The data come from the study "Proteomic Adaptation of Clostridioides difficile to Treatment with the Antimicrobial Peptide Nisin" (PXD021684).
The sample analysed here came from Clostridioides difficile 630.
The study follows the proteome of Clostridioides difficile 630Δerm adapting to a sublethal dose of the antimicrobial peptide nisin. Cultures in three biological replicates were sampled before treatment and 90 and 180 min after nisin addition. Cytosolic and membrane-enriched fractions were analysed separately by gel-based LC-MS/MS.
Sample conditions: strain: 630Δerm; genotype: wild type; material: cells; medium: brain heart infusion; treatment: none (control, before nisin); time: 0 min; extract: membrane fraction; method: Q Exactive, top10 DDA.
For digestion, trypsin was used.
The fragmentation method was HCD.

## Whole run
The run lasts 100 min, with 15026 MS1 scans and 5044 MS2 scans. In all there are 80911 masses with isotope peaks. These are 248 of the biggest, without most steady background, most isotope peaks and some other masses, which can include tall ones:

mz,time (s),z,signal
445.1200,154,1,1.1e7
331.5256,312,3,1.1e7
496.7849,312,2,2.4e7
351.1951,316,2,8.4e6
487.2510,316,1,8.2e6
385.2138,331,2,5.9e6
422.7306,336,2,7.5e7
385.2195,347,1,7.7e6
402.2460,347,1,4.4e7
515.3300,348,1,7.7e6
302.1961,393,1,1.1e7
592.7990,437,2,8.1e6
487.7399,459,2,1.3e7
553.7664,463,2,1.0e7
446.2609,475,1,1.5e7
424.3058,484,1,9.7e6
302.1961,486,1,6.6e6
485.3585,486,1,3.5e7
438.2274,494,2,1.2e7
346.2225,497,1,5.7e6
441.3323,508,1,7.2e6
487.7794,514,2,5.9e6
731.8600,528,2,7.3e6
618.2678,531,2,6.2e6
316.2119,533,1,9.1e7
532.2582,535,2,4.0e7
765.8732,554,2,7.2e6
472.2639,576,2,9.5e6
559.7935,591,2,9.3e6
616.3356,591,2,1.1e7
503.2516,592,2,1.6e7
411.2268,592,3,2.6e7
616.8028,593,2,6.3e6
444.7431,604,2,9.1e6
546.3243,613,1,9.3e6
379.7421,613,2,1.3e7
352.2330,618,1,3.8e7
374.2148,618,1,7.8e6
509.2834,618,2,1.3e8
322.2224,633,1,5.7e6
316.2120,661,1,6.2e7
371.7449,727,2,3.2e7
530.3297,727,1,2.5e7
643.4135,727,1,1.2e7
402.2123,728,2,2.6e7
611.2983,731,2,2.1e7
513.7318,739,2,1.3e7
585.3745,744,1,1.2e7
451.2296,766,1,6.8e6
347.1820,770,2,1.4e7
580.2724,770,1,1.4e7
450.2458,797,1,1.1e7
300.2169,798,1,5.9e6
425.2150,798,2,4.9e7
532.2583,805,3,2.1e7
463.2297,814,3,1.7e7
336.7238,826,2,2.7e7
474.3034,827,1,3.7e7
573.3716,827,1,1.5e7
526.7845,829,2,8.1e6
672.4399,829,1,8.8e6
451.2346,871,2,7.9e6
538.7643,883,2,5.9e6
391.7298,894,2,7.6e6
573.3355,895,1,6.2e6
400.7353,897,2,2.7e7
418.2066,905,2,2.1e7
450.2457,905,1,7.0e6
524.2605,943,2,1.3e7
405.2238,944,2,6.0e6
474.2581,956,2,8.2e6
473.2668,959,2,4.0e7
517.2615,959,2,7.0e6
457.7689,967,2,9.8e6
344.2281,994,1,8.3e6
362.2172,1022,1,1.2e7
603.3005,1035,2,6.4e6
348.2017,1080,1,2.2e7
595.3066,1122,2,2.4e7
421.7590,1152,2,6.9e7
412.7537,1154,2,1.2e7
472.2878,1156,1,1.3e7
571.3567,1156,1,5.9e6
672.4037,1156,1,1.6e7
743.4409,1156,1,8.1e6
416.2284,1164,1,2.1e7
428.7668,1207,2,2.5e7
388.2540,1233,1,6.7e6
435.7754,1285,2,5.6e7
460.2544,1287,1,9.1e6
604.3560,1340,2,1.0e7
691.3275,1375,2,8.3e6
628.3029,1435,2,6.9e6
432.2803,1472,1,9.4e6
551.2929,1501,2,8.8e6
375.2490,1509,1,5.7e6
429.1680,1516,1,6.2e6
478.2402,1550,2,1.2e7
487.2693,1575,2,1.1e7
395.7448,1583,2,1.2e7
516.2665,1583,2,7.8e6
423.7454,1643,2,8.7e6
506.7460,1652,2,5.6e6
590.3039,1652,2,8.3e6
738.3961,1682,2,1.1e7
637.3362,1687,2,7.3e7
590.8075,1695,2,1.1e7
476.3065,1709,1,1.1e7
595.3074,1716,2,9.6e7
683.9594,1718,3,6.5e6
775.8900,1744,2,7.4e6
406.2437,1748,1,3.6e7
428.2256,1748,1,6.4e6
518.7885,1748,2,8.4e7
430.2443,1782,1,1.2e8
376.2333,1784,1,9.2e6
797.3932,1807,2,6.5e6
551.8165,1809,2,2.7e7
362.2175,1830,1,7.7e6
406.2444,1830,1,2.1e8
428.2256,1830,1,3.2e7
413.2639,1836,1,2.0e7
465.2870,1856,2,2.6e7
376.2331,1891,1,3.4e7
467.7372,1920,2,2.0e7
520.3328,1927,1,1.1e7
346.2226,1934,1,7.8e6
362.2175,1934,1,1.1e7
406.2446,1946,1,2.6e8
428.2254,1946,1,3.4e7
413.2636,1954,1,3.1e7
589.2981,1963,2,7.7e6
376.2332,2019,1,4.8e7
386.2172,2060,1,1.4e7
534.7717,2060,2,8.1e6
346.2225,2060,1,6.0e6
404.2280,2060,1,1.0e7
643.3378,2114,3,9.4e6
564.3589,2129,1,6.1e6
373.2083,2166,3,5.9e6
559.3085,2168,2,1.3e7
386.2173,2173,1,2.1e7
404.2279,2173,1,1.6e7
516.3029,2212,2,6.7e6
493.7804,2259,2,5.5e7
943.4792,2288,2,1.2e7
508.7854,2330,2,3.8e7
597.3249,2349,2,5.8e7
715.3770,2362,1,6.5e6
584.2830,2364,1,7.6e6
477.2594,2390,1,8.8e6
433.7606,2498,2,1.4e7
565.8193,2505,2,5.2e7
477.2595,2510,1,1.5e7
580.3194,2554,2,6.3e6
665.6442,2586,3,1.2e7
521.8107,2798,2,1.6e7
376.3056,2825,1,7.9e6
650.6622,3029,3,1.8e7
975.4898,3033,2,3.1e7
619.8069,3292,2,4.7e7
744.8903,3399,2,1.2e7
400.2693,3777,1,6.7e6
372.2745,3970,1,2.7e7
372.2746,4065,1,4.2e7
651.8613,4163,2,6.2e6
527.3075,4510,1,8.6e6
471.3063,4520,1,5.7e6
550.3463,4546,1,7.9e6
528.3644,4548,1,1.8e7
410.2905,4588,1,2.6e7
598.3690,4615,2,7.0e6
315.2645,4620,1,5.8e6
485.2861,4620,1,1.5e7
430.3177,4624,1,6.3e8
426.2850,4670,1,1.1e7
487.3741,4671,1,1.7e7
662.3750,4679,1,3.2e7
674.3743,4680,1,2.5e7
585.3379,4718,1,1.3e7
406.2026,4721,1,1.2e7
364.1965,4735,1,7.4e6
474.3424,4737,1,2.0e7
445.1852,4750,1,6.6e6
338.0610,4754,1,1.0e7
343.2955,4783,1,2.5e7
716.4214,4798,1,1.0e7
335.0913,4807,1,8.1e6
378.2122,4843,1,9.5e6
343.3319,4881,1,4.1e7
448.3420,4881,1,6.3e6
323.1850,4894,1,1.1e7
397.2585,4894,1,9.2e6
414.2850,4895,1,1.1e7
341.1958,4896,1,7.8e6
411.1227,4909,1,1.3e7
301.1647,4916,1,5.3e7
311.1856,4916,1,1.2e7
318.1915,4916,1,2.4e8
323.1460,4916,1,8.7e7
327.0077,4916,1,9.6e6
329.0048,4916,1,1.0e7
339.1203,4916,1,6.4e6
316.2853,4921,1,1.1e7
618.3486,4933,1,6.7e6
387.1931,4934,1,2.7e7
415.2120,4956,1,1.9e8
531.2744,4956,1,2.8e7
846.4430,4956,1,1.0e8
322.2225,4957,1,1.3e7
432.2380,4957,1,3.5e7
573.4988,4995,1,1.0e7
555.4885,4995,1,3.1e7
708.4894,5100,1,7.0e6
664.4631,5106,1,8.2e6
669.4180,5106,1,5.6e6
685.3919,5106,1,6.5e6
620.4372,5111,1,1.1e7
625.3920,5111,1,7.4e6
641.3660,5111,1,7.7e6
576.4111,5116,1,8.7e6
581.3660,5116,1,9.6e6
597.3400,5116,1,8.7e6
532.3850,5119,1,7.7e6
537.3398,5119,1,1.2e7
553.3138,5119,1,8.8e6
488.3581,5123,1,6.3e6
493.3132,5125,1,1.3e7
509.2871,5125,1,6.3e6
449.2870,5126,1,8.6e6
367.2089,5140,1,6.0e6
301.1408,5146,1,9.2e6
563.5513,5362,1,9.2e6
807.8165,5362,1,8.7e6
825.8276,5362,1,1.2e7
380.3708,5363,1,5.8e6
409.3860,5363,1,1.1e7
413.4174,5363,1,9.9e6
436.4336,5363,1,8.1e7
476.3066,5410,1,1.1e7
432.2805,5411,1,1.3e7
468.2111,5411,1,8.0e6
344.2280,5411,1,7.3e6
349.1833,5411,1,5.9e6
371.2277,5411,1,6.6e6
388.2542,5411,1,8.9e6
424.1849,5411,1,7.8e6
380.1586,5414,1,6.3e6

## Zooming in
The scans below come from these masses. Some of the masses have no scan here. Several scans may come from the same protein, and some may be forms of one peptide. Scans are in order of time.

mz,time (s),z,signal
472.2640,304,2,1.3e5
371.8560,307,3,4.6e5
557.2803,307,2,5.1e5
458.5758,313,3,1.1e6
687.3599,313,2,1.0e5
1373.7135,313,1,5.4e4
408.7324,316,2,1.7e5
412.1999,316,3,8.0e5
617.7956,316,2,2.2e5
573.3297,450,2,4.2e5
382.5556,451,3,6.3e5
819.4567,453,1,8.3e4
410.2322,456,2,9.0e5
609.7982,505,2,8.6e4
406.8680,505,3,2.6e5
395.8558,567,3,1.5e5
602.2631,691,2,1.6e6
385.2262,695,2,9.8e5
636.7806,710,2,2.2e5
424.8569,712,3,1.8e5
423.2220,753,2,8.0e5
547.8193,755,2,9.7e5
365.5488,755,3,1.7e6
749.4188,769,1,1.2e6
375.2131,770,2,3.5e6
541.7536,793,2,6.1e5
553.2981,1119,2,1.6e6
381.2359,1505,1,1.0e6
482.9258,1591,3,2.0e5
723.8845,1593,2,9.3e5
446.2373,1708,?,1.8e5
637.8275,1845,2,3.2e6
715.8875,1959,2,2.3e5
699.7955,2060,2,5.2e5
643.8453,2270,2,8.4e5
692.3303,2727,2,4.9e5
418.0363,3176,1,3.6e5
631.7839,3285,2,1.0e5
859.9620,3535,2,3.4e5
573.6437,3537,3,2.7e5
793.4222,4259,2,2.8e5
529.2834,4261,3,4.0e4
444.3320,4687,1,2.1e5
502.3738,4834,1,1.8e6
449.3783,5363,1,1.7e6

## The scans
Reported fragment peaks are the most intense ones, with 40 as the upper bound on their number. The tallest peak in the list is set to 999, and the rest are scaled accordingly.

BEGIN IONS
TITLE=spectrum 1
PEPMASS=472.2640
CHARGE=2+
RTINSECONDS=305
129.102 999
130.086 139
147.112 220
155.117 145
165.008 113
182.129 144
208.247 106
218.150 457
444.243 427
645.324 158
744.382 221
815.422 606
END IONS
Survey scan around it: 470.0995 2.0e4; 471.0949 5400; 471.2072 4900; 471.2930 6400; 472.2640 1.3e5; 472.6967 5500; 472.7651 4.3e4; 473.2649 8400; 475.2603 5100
Explained peaks: 147.112 -> y1, 218.150 -> y2, 444.243 -> y4, 645.324 -> y6, 744.382 -> y7, 815.422 -> y8, 129.102 -> y1-H2O, 130.086 -> y1-NH3, 182.129 -> b2-H2O
Best match: KAVSNPEAK [99%]

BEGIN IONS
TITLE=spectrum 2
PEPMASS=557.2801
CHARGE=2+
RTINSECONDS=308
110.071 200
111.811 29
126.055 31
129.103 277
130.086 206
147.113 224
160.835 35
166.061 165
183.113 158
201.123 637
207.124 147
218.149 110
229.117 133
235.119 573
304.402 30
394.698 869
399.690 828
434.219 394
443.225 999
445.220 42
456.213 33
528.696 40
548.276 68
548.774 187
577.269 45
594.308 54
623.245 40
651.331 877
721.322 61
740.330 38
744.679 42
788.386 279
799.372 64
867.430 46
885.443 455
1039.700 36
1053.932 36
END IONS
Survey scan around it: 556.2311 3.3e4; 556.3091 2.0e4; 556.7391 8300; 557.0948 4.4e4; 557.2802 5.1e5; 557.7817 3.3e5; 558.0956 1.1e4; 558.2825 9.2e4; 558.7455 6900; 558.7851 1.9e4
Explained peaks: 147.113 -> y1, 218.149 -> y2, 594.308 -> y6, 651.331 -> y7, 788.386 -> y8, 394.698 -> y8++, 885.443 -> y9, 443.225 -> y9++, 229.117 -> b2, 129.103 -> y1-H2O, 130.086 -> y1-NH3, 867.430 -> y9-H2O, 434.219 -> y9-H2O++, 445.220 -> b4-H2O, 201.123 -> a2, 548.276 -> prec-H2O++, 548.774 -> prec-NH3++, 207.124 -> int PH-CO, 235.119 -> int PH, 110.071 -> immonium H
Best match: EVPHGSTSTAK [99%]

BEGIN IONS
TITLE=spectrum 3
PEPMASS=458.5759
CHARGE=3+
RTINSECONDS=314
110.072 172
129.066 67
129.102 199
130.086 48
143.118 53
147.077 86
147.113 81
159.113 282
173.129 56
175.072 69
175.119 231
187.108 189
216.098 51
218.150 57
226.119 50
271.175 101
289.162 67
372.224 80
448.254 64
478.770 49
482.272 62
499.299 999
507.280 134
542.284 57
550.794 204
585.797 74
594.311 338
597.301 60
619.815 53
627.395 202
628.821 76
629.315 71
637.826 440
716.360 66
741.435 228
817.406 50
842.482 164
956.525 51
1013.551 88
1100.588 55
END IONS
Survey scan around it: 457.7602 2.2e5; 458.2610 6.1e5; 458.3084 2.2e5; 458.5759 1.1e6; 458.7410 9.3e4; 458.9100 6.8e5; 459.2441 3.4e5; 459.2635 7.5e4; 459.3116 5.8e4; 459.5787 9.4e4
Explained peaks: 175.119 -> y1, 289.162 -> y2, 499.299 -> y4, 627.395 -> y5, 741.435 -> y6, 842.482 -> y7, 956.525 -> y8, 478.770 -> y8++, 1013.551 -> y9, 507.280 -> y9++, 1100.588 -> y10, 550.794 -> y10++, 594.311 -> y11++, 637.826 -> y12++, 187.108 -> b2, 482.272 -> y4-NH3, 542.284 -> y10-NH3++, 585.797 -> y11-NH3++, 628.821 -> y12-H2O++, 629.315 -> y12-NH3++, 159.113 -> a2, 147.077 -> int SS-CO, 175.072 -> int SS, 216.098 -> int NT
Best match: VSSSGNTNKPINR [99%]

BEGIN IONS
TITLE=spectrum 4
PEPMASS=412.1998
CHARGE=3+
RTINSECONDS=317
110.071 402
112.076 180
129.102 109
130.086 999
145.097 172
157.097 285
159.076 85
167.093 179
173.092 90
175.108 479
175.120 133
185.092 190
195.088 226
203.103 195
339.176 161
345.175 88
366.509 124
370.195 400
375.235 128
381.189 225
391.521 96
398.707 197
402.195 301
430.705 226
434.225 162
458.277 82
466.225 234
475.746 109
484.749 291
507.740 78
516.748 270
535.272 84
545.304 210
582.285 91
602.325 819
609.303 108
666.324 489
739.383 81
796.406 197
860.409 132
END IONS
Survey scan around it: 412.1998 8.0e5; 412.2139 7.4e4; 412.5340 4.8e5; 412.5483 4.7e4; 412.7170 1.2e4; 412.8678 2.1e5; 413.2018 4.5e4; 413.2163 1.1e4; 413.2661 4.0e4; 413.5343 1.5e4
Explained peaks: 175.120 -> y1, 375.235 -> y3, 609.303 -> y5, 666.324 -> y6, 402.195 -> y7++, 860.409 -> y8, 430.705 -> y8++, 466.225 -> y9++, 516.748 -> y10++, 203.103 -> b2, 545.304 -> y5-CH4SO, 602.325 -> y6-CH4SO, 739.383 -> y7-CH4SO, 370.195 -> y7-CH4SO++, 796.406 -> y8-CH4SO, 398.707 -> y8-CH4SO++, 434.225 -> y9-CH4SO++, 484.749 -> y10-CH4SO++, 507.740 -> y10-H2O++, 185.092 -> b2-H2O, 175.108 -> a2, 110.071 -> immonium H
Best match: TTTAGHGSM[Oxidation]SLR [99%]

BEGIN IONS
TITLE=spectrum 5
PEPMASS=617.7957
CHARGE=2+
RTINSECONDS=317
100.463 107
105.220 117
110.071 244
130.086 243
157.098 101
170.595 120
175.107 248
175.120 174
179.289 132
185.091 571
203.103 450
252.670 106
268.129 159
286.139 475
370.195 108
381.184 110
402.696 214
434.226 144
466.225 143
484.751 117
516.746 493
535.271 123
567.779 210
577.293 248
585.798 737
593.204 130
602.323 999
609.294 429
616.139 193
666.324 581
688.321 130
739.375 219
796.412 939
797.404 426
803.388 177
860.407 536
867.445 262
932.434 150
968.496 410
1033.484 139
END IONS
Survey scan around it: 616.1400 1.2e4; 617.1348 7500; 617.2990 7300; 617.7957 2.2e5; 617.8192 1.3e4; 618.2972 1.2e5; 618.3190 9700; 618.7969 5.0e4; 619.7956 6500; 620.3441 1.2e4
The same neutral mass as scan 4, at another charge and at about the same time. Shared peaks include scan 4's b2, y1, y5, y6, y8, y9++ and y10++.
Explained peaks: 175.120 -> y1, 609.294 -> y5, 666.324 -> y6, 803.388 -> y7, 860.407 -> y8, 466.225 -> y9++, 516.746 -> y10++, 203.103 -> b2, 602.323 -> y6-CH4SO, 796.412 -> y8-CH4SO, 867.445 -> y9-CH4SO, 434.226 -> y9-CH4SO++, 968.496 -> y10-CH4SO, 484.751 -> y10-CH4SO++, 185.091 -> b2-H2O, 286.139 -> b3-H2O, 175.107 -> a2, 585.798 -> prec-CH4SO++, 110.071 -> immonium H
Best match: TTTAGHGSM[Oxidation]SLR [99%]

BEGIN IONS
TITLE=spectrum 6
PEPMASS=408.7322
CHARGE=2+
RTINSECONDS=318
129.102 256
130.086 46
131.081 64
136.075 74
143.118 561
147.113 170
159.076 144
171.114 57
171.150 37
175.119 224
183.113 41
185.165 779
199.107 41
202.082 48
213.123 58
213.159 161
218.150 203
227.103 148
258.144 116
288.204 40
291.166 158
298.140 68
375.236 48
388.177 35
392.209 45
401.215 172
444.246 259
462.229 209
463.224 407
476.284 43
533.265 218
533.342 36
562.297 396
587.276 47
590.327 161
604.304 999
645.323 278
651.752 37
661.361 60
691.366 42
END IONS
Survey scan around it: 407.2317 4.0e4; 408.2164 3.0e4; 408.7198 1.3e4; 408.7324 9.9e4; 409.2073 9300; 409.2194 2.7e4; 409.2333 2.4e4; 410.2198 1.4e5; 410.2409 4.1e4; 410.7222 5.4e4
Explained peaks: 147.113 -> y1, 291.166 -> y3, 462.229 -> y5, 533.265 -> y6, 604.304 -> y7, 213.159 -> b2, 129.102 -> y1-H2O, 130.086 -> y1-NH3, 587.276 -> y7-NH3, 185.165 -> a2, 202.082 -> int NS
Best match: VIAAGNSGK [99%]

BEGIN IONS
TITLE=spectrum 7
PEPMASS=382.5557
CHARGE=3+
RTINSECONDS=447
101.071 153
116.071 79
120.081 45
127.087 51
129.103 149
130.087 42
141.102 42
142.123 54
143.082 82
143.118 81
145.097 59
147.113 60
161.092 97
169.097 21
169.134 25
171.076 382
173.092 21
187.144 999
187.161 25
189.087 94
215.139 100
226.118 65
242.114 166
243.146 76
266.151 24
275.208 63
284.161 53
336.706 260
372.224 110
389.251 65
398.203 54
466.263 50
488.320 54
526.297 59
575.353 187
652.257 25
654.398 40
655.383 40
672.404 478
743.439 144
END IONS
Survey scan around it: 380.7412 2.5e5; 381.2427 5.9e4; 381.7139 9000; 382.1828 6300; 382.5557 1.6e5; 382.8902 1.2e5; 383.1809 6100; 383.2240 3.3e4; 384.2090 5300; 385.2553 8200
Explained peaks: 147.113 -> y1, 275.208 -> y2, 389.251 -> y3, 488.320 -> y4, 575.353 -> y5, 672.404 -> y6, 336.706 -> y6++, 743.439 -> y7, 372.224 -> y7++, 466.263 -> y9++, 215.139 -> b2, 129.103 -> y1-H2O, 130.087 -> y1-NH3, 654.398 -> y6-H2O, 655.383 -> y6-NH3, 284.161 -> b3-H2O, 187.144 -> a2, 141.102 -> int AP-CO, 145.097 -> int TA-CO, 161.092 -> int ST-CO, 169.097 -> int AP, 171.076 -> int ST-H2O, 173.092 -> int TA, 189.087 -> int ST, 243.146 -> int NK, 398.203 -> int PSVN, 526.297 -> int PSVNK
Best match: TLSTAPSVNKK [99%]

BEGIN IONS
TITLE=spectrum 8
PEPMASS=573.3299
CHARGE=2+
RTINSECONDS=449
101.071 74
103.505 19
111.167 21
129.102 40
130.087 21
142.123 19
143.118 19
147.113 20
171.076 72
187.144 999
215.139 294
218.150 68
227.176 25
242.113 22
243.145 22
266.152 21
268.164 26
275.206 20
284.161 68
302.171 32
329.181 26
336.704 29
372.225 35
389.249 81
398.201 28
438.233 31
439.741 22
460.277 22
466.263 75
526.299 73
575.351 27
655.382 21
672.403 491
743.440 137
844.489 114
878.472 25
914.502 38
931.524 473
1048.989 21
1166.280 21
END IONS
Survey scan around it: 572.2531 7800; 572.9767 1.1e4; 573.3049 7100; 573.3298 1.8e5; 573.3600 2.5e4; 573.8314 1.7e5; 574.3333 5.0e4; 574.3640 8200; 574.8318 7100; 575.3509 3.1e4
The same neutral mass as scan 7, at another charge and at about the same time. Recurring here: that scan's y2, y3, y5, y6, y6++, y7, y7++ and y9++.
Explained peaks: 147.113 -> y1, 275.206 -> y2, 389.249 -> y3, 575.351 -> y5, 672.403 -> y6, 336.704 -> y6++, 743.440 -> y7, 372.225 -> y7++, 844.489 -> y8, 931.524 -> y9, 466.263 -> y9++, 215.139 -> b2, 302.171 -> b3, 129.102 -> y1-H2O, 130.087 -> y1-NH3, 655.382 -> y6-NH3, 914.502 -> y9-NH3, 284.161 -> b3-H2O, 187.144 -> a2, 243.145 -> int NK, 398.201 -> int PSVN, 526.299 -> int PSVNK
Best match: TLSTAPSVNKK [99%]

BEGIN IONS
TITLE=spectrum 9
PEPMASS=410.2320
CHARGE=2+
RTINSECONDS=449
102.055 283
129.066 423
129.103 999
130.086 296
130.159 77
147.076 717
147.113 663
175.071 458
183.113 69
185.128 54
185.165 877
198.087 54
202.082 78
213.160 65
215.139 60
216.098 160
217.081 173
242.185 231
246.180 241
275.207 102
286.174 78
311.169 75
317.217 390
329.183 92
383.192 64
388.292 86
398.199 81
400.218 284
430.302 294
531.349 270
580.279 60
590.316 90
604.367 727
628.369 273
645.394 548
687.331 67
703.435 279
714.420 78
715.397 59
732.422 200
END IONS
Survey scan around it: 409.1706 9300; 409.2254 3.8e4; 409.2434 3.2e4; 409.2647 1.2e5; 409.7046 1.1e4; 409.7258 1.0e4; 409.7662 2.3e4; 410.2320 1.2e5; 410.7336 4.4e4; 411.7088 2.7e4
Explained peaks: 147.113 -> y1, 246.180 -> y2, 317.217 -> y3, 430.302 -> y4, 531.349 -> y5, 645.394 -> y6, 732.422 -> y7, 175.071 -> b2, 129.103 -> y1-H2O, 130.086 -> y1-NH3, 628.369 -> y6-NH3, 714.420 -> y7-H2O, 715.397 -> y7-NH3, 147.076 -> a2, 185.128 -> int IA, 198.087 -> int NT-H2O, 202.082 -> int SN, 215.139 -> int TI, 216.098 -> int NT, 286.174 -> int TIA, 311.169 -> int NTI-H2O, 329.183 -> int NTI, 400.218 -> int NTIA
Best match: SSNTIAVK [99%]

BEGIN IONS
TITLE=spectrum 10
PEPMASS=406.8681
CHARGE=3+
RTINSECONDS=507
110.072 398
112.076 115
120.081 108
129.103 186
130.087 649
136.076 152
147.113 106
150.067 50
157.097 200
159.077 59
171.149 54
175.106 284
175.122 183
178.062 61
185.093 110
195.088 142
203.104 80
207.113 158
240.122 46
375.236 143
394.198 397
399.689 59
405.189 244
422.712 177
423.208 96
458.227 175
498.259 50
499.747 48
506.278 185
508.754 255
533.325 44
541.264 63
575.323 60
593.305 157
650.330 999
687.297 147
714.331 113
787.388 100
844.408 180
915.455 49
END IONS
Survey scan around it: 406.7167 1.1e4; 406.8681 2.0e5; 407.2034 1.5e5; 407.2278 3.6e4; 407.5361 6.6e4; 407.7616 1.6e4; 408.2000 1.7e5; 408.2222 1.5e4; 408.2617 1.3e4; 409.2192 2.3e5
Compared with scan 5, the neutral mass is about 15.99 Da lighter. Recurring here: scan 5's b2 and y1. Moved by the same mass, divided by the ion's charge: scan 5's y5 to 593.305, y6 to 650.330, y7 to 787.388, y8 to 844.408, y9++ to 458.227.
Explained peaks: 175.122 -> y1, 375.236 -> y3, 506.278 -> y4, 593.305 -> y5, 650.330 -> y6, 787.388 -> y7, 394.198 -> y7++, 844.408 -> y8, 422.712 -> y8++, 915.455 -> y9, 458.227 -> y9++, 508.754 -> y10++, 203.104 -> b2, 499.747 -> y10-H2O++, 185.093 -> b2-H2O, 175.106 -> a2, 195.088 -> int GH, 110.072 -> immonium H
Best match: TTTAGHGSMSLR [99%]

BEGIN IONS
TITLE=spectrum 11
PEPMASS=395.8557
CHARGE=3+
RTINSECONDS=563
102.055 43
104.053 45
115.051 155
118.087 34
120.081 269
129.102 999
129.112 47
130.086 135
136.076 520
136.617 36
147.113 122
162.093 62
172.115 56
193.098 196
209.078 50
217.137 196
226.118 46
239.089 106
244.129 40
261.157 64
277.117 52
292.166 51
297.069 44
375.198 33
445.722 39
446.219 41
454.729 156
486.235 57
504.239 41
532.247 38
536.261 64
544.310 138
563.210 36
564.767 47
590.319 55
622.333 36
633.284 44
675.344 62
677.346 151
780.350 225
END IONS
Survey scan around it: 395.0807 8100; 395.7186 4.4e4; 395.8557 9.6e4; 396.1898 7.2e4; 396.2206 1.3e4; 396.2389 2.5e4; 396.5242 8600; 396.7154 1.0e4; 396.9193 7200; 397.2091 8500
Explained peaks: 147.113 -> y1, 261.157 -> y2, 375.198 -> y3, 504.239 -> y4, 633.284 -> y5, 780.350 -> y6, 454.729 -> y7++, 536.261 -> y8++, 564.767 -> y9++, 115.051 -> b2, 129.102 -> y1-H2O, 130.086 -> y1-NH3, 244.129 -> y2-NH3, 486.235 -> y4-H2O, 445.722 -> y7-H2O++, 446.219 -> y7-NH3++, 277.117 -> int FE, 292.166 -> int YK, 102.055 -> immonium E, 120.081 -> immonium F, 136.076 -> immonium Y
Best match: GGYKFEENNK [99%]

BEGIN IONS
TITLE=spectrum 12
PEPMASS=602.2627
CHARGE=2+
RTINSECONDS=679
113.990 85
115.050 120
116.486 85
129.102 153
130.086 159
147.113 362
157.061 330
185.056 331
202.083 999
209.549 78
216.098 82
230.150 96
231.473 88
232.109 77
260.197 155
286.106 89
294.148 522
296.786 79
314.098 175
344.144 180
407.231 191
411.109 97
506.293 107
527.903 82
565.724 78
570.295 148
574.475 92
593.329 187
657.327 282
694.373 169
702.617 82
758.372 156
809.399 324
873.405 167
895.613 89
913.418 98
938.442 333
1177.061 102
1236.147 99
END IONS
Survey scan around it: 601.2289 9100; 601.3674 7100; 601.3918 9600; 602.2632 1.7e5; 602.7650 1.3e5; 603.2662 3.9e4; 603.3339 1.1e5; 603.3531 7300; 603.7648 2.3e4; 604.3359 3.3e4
Explained peaks: 147.113 -> y1, 294.148 -> y2, 407.231 -> y3, 570.295 -> y4, 657.327 -> y5, 758.372 -> y6, 873.405 -> y7, 202.083 -> b2, 129.102 -> y1-H2O, 130.086 -> y1-NH3, 230.150 -> y2-CH4SO, 506.293 -> y4-CH4SO, 593.329 -> y5-CH4SO, 694.373 -> y6-CH4SO, 809.399 -> y7-CH4SO, 938.442 -> y8-CH4SO, 185.056 -> b2-NH3, 314.098 -> b3-NH3
Best match: SNEDTSYIM[Oxidation]K [99%]

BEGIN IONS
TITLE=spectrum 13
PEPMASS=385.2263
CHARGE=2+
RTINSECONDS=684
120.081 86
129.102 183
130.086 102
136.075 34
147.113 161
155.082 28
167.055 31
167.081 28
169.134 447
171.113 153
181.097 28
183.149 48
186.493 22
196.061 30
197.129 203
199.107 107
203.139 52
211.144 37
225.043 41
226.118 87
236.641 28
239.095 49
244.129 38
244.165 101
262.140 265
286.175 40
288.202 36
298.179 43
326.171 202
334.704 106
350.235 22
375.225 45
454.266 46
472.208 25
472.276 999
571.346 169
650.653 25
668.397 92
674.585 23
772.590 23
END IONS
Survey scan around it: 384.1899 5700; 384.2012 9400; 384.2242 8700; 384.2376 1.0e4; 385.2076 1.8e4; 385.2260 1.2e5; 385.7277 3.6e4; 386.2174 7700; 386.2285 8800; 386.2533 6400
Explained peaks: 147.113 -> y1, 262.140 -> y2, 375.225 -> y3, 472.276 -> y4, 236.641 -> y4++, 571.346 -> y5, 286.175 -> y5++, 668.397 -> y6, 334.704 -> y6++, 199.107 -> b2, 298.179 -> b3, 129.102 -> y1-H2O, 130.086 -> y1-NH3, 244.129 -> y2-H2O, 454.266 -> y4-H2O, 181.097 -> b2-H2O, 171.113 -> a2, 169.134 -> int PV-CO, 183.149 -> int PL-CO, 197.129 -> int PV, 211.144 -> int PL, 326.171 -> int PLD
Best match: TPVPLDK [99%]

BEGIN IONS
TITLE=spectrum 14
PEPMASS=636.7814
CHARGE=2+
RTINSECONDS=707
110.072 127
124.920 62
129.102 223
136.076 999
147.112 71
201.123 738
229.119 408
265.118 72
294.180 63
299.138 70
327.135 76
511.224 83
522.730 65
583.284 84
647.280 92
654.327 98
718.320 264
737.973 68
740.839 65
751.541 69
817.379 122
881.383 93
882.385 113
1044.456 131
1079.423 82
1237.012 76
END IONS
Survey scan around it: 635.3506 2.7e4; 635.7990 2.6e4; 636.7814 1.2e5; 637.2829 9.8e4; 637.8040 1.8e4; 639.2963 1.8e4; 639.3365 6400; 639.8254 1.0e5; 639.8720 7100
Explained peaks: 147.112 -> y1, 647.280 -> y5, 718.320 -> y6, 881.383 -> y7, 1044.456 -> y8, 522.730 -> y8++, 229.119 -> b2, 129.102 -> y1-H2O, 583.284 -> y5-CH4SO, 201.123 -> a2, 299.138 -> int YY-CO, 327.135 -> int YY, 110.072 -> immonium H, 136.076 -> immonium Y
Best match: DIYYAHEM[Oxidation]SK [98%]

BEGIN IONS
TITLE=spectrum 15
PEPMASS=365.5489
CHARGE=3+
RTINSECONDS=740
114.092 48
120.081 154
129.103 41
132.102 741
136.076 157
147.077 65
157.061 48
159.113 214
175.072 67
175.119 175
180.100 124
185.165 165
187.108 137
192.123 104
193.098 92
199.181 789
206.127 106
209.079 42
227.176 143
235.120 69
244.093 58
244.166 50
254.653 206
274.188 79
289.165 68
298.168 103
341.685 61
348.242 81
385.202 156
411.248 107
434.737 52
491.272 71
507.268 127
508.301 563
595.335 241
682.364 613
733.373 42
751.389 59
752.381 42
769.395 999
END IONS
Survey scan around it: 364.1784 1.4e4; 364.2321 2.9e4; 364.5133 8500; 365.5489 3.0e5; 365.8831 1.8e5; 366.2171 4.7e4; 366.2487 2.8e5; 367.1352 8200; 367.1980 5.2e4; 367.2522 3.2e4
Explained peaks: 175.119 -> y1, 274.188 -> y2, 411.248 -> y3, 206.127 -> y3++, 508.301 -> y4, 254.653 -> y4++, 595.335 -> y5, 298.168 -> y5++, 682.364 -> y6, 341.685 -> y6++, 769.395 -> y7, 385.202 -> y7++, 434.737 -> y8++, 227.176 -> b2, 289.165 -> y5-H2O++, 751.389 -> y7-H2O, 199.181 -> a2, 147.077 -> int SS-CO, 157.061 -> int SS-H2O, 159.113 -> int VS-CO, 175.072 -> int SS, 187.108 -> int VS, 235.120 -> int PH
Best match: LIVSSSPHVR [99%]

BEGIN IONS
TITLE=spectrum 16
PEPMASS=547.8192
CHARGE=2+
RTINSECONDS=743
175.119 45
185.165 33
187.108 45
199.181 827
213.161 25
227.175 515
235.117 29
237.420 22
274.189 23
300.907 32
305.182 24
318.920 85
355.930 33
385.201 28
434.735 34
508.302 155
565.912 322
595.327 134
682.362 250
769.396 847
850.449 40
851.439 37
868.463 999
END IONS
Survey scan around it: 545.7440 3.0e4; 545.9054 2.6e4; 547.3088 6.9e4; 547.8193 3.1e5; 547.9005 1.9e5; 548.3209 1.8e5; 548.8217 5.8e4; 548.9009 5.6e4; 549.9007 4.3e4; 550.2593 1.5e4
The same neutral mass as scan 15, at another charge and at about the same time. The peaks in common include scan 15's y1, y2, y4, y5, y6, y7, y7++ and y8++.
Explained peaks: 175.119 -> y1, 274.189 -> y2, 508.302 -> y4, 595.327 -> y5, 682.362 -> y6, 769.396 -> y7, 385.201 -> y7++, 868.463 -> y8, 434.735 -> y8++, 227.175 -> b2, 850.449 -> y8-H2O, 851.439 -> y8-NH3, 199.181 -> a2, 185.165 -> int IV-CO, 187.108 -> int VS, 213.161 -> int IV, 235.117 -> int PH
Best match: LIVSSSPHVR [99%]

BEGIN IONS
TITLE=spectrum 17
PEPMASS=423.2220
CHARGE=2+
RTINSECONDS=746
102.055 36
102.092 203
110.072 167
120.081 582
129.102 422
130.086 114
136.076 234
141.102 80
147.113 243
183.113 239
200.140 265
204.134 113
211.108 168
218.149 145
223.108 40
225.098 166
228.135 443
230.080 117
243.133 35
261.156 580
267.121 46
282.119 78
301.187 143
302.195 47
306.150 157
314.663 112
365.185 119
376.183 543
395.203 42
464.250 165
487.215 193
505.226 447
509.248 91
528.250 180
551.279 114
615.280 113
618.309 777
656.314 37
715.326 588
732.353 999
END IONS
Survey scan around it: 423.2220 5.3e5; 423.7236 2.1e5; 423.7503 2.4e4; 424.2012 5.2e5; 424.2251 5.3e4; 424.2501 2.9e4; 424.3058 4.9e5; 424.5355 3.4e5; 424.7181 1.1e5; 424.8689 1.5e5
Explained peaks: 147.113 -> y1, 204.134 -> y2, 261.156 -> y3, 376.183 -> y4, 505.226 -> y5, 618.309 -> y6, 732.353 -> y7, 228.135 -> b2, 129.102 -> y1-H2O, 130.086 -> y1-NH3, 487.215 -> y5-H2O, 715.326 -> y7-NH3, 211.108 -> b2-NH3, 200.140 -> a2, 243.133 -> int LE, 102.055 -> immonium E
Best match: INLEDGGK [99%]
Looks chimeric with: LSHGNFSYM[Oxidation]AK, charge 3, m/z 424.20; its peaks: 218.149 -> y2, 365.185 -> y3, 395.203 -> b4, 509.248 -> b5, 528.250 -> y4, 615.280 -> y5, 656.314 -> b6

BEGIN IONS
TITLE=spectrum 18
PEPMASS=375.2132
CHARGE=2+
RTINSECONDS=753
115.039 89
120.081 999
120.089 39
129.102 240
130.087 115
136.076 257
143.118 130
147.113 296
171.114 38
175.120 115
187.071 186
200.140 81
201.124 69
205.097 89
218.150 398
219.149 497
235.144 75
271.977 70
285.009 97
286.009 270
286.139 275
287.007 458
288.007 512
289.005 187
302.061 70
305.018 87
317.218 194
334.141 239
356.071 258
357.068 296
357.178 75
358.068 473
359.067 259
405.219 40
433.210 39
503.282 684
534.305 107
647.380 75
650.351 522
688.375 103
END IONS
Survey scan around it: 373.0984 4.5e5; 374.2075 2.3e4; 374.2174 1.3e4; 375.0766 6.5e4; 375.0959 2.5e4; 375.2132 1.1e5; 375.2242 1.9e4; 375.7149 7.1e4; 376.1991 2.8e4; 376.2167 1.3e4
Explained peaks: 147.113 -> y1, 218.150 -> y2, 317.218 -> y3, 503.282 -> y5, 650.351 -> y6, 433.210 -> b4, 129.102 -> y1-H2O, 130.087 -> y1-NH3, 200.140 -> y2-H2O, 201.124 -> y2-NH3, 219.149 -> a2, 143.118 -> int VA-CO, 171.114 -> int VA, 187.071 -> int GE, 205.097 -> int FG, 286.139 -> int GEV, 334.141 -> int FGE, 357.178 -> int GEVA, 120.081 -> immonium F
Best match: VFGEVAK [98%]

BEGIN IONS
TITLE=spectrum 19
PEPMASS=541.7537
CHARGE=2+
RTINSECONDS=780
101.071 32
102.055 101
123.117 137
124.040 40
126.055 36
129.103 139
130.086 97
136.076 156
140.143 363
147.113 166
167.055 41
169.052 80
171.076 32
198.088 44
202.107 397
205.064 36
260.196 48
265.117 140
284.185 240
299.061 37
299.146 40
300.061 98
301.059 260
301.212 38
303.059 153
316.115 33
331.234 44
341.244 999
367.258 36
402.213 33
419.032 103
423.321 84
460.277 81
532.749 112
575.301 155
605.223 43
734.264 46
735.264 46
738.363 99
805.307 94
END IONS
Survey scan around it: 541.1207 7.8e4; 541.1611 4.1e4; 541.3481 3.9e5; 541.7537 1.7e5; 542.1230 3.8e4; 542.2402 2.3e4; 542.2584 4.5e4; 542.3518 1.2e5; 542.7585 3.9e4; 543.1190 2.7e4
Explained peaks: 147.113 -> y1, 260.196 -> y2, 331.234 -> y3, 460.277 -> y4, 575.301 -> y5, 738.363 -> y6, 129.103 -> y1-H2O, 130.086 -> y1-NH3, 198.088 -> b2-H2O, 605.223 -> b5-H2O, 734.264 -> b6-H2O, 805.307 -> b7-H2O, 101.071 -> a1, 532.749 -> prec-H2O++, 316.115 -> int DEA, 102.055 -> immonium E, 136.076 -> immonium Y
Best match: QSEYDEAIK [99%]

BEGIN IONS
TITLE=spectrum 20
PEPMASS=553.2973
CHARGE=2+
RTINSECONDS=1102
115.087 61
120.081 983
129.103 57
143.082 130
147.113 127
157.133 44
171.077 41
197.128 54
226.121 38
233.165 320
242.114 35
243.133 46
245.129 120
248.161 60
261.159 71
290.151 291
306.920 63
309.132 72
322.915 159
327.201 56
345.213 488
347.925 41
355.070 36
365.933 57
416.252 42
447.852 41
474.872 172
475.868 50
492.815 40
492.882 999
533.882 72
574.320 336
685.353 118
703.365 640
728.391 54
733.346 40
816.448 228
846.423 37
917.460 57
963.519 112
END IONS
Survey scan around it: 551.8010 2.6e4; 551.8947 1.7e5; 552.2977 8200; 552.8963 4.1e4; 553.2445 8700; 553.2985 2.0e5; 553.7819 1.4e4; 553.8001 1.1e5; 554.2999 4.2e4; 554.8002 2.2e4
Explained peaks: 147.113 -> y1, 248.161 -> y2, 345.213 -> y3, 416.252 -> y4, 574.320 -> y6, 703.365 -> y7, 816.448 -> y8, 963.519 -> y9, 143.082 -> b2, 290.151 -> b3, 129.103 -> y1-H2O, 327.201 -> y3-H2O, 685.353 -> y7-H2O, 115.087 -> a2, 233.165 -> int FI-CO, 243.133 -> int IE, 261.159 -> int FI, 120.081 -> immonium F
Best match: AAFIEGTAPTK [99%]

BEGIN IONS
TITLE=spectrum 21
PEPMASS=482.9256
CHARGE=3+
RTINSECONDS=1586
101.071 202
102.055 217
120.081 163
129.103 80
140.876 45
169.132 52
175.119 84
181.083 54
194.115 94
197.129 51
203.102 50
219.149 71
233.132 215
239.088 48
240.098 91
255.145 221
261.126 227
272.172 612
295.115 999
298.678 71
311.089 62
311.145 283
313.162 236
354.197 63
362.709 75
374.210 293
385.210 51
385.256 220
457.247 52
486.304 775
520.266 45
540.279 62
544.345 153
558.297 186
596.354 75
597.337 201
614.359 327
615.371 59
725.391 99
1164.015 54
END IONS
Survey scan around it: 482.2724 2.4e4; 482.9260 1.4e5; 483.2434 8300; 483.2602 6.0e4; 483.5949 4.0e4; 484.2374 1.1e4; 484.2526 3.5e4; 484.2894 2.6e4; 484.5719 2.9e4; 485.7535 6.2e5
Explained peaks: 175.119 -> y1, 272.172 -> y2, 385.256 -> y3, 486.304 -> y4, 614.359 -> y5, 261.126 -> b2, 374.210 -> b3, 255.145 -> y2-NH3, 596.354 -> y5-H2O, 597.337 -> y5-NH3, 298.678 -> y5-H2O++, 725.391 -> y6-NH3, 362.709 -> y6-H2O++, 197.129 -> b2-CH4SO, 457.247 -> b4-H2O, 558.297 -> b5-H2O, 233.132 -> a2, 203.102 -> int TT, 101.071 -> immonium Q, 102.055 -> immonium E
Best match: M[Oxidation]LLTTEQQTIPR [99%]

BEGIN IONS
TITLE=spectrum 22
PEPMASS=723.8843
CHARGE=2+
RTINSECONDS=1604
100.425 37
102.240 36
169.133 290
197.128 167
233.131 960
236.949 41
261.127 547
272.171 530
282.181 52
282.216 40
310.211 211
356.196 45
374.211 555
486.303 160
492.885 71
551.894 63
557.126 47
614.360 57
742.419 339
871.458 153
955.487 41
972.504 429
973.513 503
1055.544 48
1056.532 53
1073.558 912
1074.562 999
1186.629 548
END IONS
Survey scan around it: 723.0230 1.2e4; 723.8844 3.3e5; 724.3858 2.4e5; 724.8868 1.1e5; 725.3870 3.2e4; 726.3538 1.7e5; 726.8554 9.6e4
Same neutral mass as scan 21, at another charge and at about the same time. The peaks in common include that scan's b2, b3, y2, y4 and y5.
Explained peaks: 272.171 -> y2, 486.303 -> y4, 614.360 -> y5, 742.419 -> y6, 871.458 -> y7, 972.504 -> y8, 1073.558 -> y9, 261.127 -> b2, 374.211 -> b3, 955.487 -> y8-NH3, 1055.544 -> y9-H2O, 1056.532 -> y9-NH3, 197.128 -> b2-CH4SO, 310.211 -> b3-CH4SO, 356.196 -> b3-H2O, 233.131 -> a2, 973.513 -> y8 13C, 1074.562 -> y9 13C
Best match: M[Oxidation]LLTTEQQTIPR [99%]

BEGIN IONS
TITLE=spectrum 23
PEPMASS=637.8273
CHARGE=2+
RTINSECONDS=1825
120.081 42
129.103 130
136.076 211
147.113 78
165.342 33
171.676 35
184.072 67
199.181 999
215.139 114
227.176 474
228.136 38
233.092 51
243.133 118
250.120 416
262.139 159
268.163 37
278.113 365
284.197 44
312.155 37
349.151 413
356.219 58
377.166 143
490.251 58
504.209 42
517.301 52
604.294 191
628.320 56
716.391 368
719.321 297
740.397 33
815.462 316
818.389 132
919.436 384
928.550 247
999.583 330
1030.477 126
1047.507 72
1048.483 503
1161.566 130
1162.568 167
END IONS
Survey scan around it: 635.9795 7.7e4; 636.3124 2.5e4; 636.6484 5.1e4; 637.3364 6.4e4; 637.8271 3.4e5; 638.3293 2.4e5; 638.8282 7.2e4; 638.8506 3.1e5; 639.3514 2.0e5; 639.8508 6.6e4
Explained peaks: 147.113 -> y1, 919.436 -> y8, 1048.483 -> y9, 1161.566 -> y10, 227.176 -> b2, 356.219 -> b3, 129.103 -> y1-H2O, 1030.477 -> y9-H2O, 199.181 -> a2, 1162.568 -> y10 13C
Best match: LIEDDKLDEGK [90%]

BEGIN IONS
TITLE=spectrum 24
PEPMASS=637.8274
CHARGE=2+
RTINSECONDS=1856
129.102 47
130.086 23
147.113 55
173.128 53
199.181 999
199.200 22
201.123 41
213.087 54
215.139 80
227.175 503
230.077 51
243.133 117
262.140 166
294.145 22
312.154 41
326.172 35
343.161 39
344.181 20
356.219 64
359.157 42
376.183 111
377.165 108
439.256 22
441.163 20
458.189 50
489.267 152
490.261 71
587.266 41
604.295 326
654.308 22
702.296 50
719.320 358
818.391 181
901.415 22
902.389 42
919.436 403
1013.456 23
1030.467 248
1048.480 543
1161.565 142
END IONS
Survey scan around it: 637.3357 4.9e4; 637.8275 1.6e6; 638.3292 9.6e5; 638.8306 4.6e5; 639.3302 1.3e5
The same precursor as scan 23. The peaks in common include scan 23's b2, b3, y1, y8, y9 and y10.
Explained peaks: 147.113 -> y1, 919.436 -> y8, 1048.480 -> y9, 1161.565 -> y10, 227.175 -> b2, 356.219 -> b3, 129.102 -> y1-H2O, 130.086 -> y1-NH3, 1030.467 -> y9-H2O, 199.181 -> a2, 215.139 -> int IE-CO, 243.133 -> int IE, 359.157 -> int DDK
Best match: LIEDDKLDEGK [90%]

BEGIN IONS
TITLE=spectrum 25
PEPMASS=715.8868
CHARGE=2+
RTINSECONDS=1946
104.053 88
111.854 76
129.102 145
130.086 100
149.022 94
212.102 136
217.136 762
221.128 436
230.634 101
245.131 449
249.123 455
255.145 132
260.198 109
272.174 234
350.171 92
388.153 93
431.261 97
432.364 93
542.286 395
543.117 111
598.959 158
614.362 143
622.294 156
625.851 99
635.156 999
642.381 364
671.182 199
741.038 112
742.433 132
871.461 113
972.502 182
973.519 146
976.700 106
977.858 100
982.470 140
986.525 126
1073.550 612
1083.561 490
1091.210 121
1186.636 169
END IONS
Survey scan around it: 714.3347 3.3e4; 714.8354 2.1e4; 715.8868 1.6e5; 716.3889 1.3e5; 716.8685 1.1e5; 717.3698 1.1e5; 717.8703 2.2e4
Against scan 22, this peptide measures about 16.00 Da lighter. The peaks in common include that scan's y2, y5, y6, y7, y8 and y9. Moved by the same mass: scan 22's b2 to 245.131.
Explained peaks: 272.174 -> y2, 614.362 -> y5, 742.433 -> y6, 871.461 -> y7, 972.502 -> y8, 1073.550 -> y9, 1186.636 -> y10, 245.131 -> b2, 255.145 -> y2-NH3, 217.136 -> a2, 104.053 -> immonium M
Best match: MLLTTEQQTIPR [99%]

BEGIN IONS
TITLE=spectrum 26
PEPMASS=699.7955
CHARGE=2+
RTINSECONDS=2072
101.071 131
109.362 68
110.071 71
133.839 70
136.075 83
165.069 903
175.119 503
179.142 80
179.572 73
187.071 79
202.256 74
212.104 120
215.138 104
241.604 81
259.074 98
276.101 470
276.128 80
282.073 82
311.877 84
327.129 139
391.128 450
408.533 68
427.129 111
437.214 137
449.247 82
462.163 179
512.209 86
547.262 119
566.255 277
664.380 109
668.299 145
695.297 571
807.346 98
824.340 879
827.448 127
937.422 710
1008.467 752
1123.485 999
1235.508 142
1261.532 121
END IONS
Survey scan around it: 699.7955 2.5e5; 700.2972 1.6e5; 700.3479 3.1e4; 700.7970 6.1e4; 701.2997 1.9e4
Explained peaks: 175.119 -> y1, 437.214 -> y3, 566.255 -> y4, 695.297 -> y5, 824.340 -> y6, 937.422 -> y7, 1008.467 -> y8, 1123.485 -> y9, 276.101 -> b2, 391.128 -> b3, 462.163 -> b4, 212.104 -> b2-CH4SO, 259.074 -> b2-NH3, 327.129 -> b3-CH4SO, 187.071 -> int DA, 101.071 -> immonium Q
Best match: M[Oxidation]QDALEEEFDR [99%]

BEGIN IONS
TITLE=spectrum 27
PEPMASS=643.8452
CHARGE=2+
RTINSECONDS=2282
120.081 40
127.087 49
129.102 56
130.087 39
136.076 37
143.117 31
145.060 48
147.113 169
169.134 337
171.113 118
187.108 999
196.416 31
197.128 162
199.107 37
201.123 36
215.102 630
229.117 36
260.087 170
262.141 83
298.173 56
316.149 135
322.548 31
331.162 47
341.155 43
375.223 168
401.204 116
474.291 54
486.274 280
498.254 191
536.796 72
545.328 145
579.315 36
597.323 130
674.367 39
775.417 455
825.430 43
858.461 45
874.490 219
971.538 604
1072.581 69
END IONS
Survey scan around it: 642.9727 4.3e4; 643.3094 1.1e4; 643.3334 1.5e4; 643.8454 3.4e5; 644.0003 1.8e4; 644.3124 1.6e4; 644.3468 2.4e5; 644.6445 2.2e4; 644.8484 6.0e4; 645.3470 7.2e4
Explained peaks: 147.113 -> y1, 262.141 -> y2, 375.223 -> y3, 474.291 -> y4, 545.328 -> y5, 674.367 -> y6, 775.417 -> y7, 874.490 -> y8, 971.538 -> y9, 486.274 -> y9++, 1072.581 -> y10, 536.796 -> y10++, 215.102 -> b2, 316.149 -> b3, 129.102 -> y1-H2O, 130.087 -> y1-NH3, 187.108 -> a2, 143.117 -> int AV-CO, 169.134 -> int PV-CO, 171.113 -> int AV, 197.128 -> int PV, 199.107 -> int TP, 201.123 -> int VT, 229.117 -> int LD, 298.173 -> int VTP, 401.204 -> int VTEA, 498.254 -> int PVTEA, 597.323 -> int PVTEAV
Best match: DVTPVTEAVLDK [99%]

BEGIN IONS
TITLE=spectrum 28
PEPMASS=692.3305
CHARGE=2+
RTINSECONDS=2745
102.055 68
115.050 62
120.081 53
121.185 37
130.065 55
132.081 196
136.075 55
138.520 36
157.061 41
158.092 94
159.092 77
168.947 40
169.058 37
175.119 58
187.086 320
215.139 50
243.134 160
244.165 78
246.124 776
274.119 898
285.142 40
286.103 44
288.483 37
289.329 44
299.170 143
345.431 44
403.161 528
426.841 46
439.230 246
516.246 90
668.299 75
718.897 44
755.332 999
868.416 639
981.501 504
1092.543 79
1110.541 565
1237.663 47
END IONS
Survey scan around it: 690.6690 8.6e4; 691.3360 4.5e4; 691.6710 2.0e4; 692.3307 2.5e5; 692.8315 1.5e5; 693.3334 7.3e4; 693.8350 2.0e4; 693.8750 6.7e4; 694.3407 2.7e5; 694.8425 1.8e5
Explained peaks: 175.119 -> y1, 439.230 -> y3, 668.299 -> y5, 755.332 -> y6, 868.416 -> y7, 981.501 -> y8, 1110.541 -> y9, 274.119 -> b2, 403.161 -> b3, 516.246 -> b4, 158.092 -> y1-NH3, 246.124 -> a2, 215.139 -> int EL-CO, 243.134 -> int EL, 102.055 -> immonium E, 136.075 -> immonium Y, 159.092 -> immonium W
Best match: SWELISNDTYR [99%]

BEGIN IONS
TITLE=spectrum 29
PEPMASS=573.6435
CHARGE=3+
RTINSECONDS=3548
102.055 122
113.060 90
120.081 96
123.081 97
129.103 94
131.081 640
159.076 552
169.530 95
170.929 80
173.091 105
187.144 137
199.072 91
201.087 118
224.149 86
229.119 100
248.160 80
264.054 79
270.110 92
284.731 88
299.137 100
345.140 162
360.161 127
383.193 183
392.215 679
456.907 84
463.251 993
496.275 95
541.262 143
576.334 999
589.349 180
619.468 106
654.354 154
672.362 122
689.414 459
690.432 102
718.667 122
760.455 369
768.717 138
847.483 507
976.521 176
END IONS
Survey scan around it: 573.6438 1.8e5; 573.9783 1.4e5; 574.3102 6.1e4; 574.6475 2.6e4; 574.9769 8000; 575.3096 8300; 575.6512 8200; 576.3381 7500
Explained peaks: 248.160 -> y2, 392.215 -> y4, 463.251 -> y5, 576.334 -> y6, 689.414 -> y7, 760.455 -> y8, 847.483 -> y9, 976.521 -> y10, 159.076 -> b2, 345.140 -> b4, 672.362 -> b7, 129.103 -> y1-H2O, 541.262 -> b6-H2O, 654.354 -> b7-H2O, 131.081 -> a2, 173.091 -> int AE-CO, 201.087 -> int AE, 229.119 -> int DL, 102.055 -> immonium E
Best match: SAADLTLAESALLAGSTK [99%]

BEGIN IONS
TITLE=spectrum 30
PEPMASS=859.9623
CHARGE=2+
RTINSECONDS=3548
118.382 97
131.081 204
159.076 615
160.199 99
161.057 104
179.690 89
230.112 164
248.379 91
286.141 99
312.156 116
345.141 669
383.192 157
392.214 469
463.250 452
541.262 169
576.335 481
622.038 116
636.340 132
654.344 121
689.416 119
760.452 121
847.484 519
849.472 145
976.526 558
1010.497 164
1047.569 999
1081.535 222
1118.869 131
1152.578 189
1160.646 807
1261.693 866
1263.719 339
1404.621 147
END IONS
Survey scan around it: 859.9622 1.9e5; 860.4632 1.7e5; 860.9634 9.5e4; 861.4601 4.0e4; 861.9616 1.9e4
The same neutral mass as scan 29, at another charge and at about the same time. The peaks in common include scan 29's b4, y4, y5, y6, y7, y8, y9 and y10.
Explained peaks: 392.214 -> y4, 463.250 -> y5, 576.335 -> y6, 689.416 -> y7, 760.452 -> y8, 847.484 -> y9, 976.526 -> y10, 1047.569 -> y11, 1160.646 -> y12, 1261.693 -> y13, 159.076 -> b2, 230.112 -> b3, 345.141 -> b4, 541.262 -> b6-H2O, 654.344 -> b7-H2O, 131.081 -> a2
Best match: SAADLTLAESALLAGSTK [99%]

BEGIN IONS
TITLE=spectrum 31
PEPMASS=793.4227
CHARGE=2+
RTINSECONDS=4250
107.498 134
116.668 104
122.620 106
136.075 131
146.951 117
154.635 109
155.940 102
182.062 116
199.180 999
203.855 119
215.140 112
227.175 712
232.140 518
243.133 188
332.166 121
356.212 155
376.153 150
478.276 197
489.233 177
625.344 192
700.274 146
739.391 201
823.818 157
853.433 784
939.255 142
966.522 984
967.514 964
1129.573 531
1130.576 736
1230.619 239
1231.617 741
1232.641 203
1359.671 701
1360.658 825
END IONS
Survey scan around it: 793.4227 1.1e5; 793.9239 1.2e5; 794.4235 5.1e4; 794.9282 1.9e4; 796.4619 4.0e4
Explained peaks: 232.140 -> y2, 478.276 -> y4, 625.344 -> y5, 739.391 -> y6, 853.433 -> y7, 966.522 -> y8, 1129.573 -> y9, 1230.619 -> y10, 1359.671 -> y11, 227.175 -> b2, 356.212 -> b3, 199.180 -> a2, 215.140 -> int LE-CO, 243.133 -> int LE, 136.075 -> immonium Y, 1130.576 -> y9 13C
Best match: ILETYLNNFFVGR [99%]

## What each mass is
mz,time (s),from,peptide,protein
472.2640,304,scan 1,KAVSNPEAK,Penicillin-binding protein 1A (Q189X7)
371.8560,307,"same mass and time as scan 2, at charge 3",EVPHGSTSTAK,Penicillin-binding protein 1A (Q189X7)
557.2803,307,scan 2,EVPHGSTSTAK,Penicillin-binding protein 1A (Q189X7)
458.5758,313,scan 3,VSSSGNTNKPINR,Penicillin-binding protein 1A (Q189X7)
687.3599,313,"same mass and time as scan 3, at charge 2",VSSSGNTNKPINR,Penicillin-binding protein 1A (Q189X7)
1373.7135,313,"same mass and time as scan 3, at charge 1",VSSSGNTNKPINR,Penicillin-binding protein 1A (Q189X7)
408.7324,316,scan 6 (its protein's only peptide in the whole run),VIAAGNSGK,pgsA (rests on one peptide)
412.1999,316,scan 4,TTTAGHGSM[Oxidation]SLR,Penicillin-binding protein 1A (Q189X7)
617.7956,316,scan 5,TTTAGHGSM[Oxidation]SLR,Penicillin-binding protein 1A (Q189X7)
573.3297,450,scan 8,TLSTAPSVNKK,Penicillin-binding protein 1A (Q189X7)
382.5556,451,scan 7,TLSTAPSVNKK,Penicillin-binding protein 1A (Q189X7)
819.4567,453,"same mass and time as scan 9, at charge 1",SSNTIAVK,Penicillin-binding protein 1A (Q189X7)
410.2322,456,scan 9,SSNTIAVK,Penicillin-binding protein 1A (Q189X7)
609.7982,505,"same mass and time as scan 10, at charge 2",TTTAGHGSMSLR,Penicillin-binding protein 1A (Q189X7)
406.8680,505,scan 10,TTTAGHGSMSLR,Penicillin-binding protein 1A (Q189X7)
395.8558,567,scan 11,GGYKFEENNK,Penicillin-binding protein 1A (Q189X7)
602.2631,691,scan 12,SNEDTSYIM[Oxidation]K,rnfD
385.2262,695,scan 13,TPVPLDK,Penicillin-binding protein 1A (Q189X7)
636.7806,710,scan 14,DIYYAHEM[Oxidation]SK,Penicillin-binding protein 1A (Q189X7)
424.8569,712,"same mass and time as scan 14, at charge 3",DIYYAHEM[Oxidation]SK,Penicillin-binding protein 1A (Q189X7)
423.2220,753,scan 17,INLEDGGK,Penicillin-binding protein 1A (Q189X7)
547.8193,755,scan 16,LIVSSSPHVR,rnfD
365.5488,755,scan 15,LIVSSSPHVR,rnfD
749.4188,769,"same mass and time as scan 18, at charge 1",VFGEVAK,rnfD
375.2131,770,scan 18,VFGEVAK,rnfD
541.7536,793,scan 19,QSEYDEAIK,Penicillin-binding protein 1A (Q189X7)
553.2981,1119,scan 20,AAFIEGTAPTK,Penicillin-binding protein 1A (Q189X7)
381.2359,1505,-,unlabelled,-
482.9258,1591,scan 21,M[Oxidation]LLTTEQQTIPR,Penicillin-binding protein 1A (Q189X7)
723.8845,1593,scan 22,M[Oxidation]LLTTEQQTIPR,Penicillin-binding protein 1A (Q189X7)
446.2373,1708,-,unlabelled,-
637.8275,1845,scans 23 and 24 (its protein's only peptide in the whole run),LIEDDKLDEGK,Phage major capsid protein (A0AAN5VPB2) (rests on one peptide)
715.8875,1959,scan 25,MLLTTEQQTIPR,Penicillin-binding protein 1A (Q189X7)
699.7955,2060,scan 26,M[Oxidation]QDALEEEFDR,Penicillin-binding protein 1A (Q189X7)
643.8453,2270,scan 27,DVTPVTEAVLDK,Penicillin-binding protein 1A (Q189X7)
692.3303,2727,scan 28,SWELISNDTYR,Penicillin-binding protein 1A (Q189X7)
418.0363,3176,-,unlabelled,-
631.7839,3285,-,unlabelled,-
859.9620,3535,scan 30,SAADLTLAESALLAGSTK,Penicillin-binding protein 1A (Q189X7)
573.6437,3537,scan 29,SAADLTLAESALLAGSTK,Penicillin-binding protein 1A (Q189X7)
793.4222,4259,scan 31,ILETYLNNFFVGR,Penicillin-binding protein 1A (Q189X7)
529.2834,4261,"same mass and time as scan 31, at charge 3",ILETYLNNFFVGR,Penicillin-binding protein 1A (Q189X7)
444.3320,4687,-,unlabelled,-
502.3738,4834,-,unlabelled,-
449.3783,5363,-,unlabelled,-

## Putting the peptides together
- Scans 1, 2, 3, 4, 5, 7, 8, 9, 10, 11, 13, 14, 17, 19, 20, 21, 22, 25, 26, 27, 28, 29, 30 and 31: 18 peptides of Penicillin-binding protein 1A (CD630_07810, Q189X7). These scans cover residues 17-29, 81-92, 107-124, 177-188, 192-201, 208-220, 236-253, 306-316, 327-335, 353-361, 420-430, 515-524, 529-540, 546-553, 732-742, 771-778 and 785-795 of its 897 residues.
- Scans 12, 15, 16 and 18: 3 peptides of Ion-translocating oxidoreductase complex subunit D (rnfD, Q18B00). These scans cover residues 5-24 and 319-325 of its 325 residues.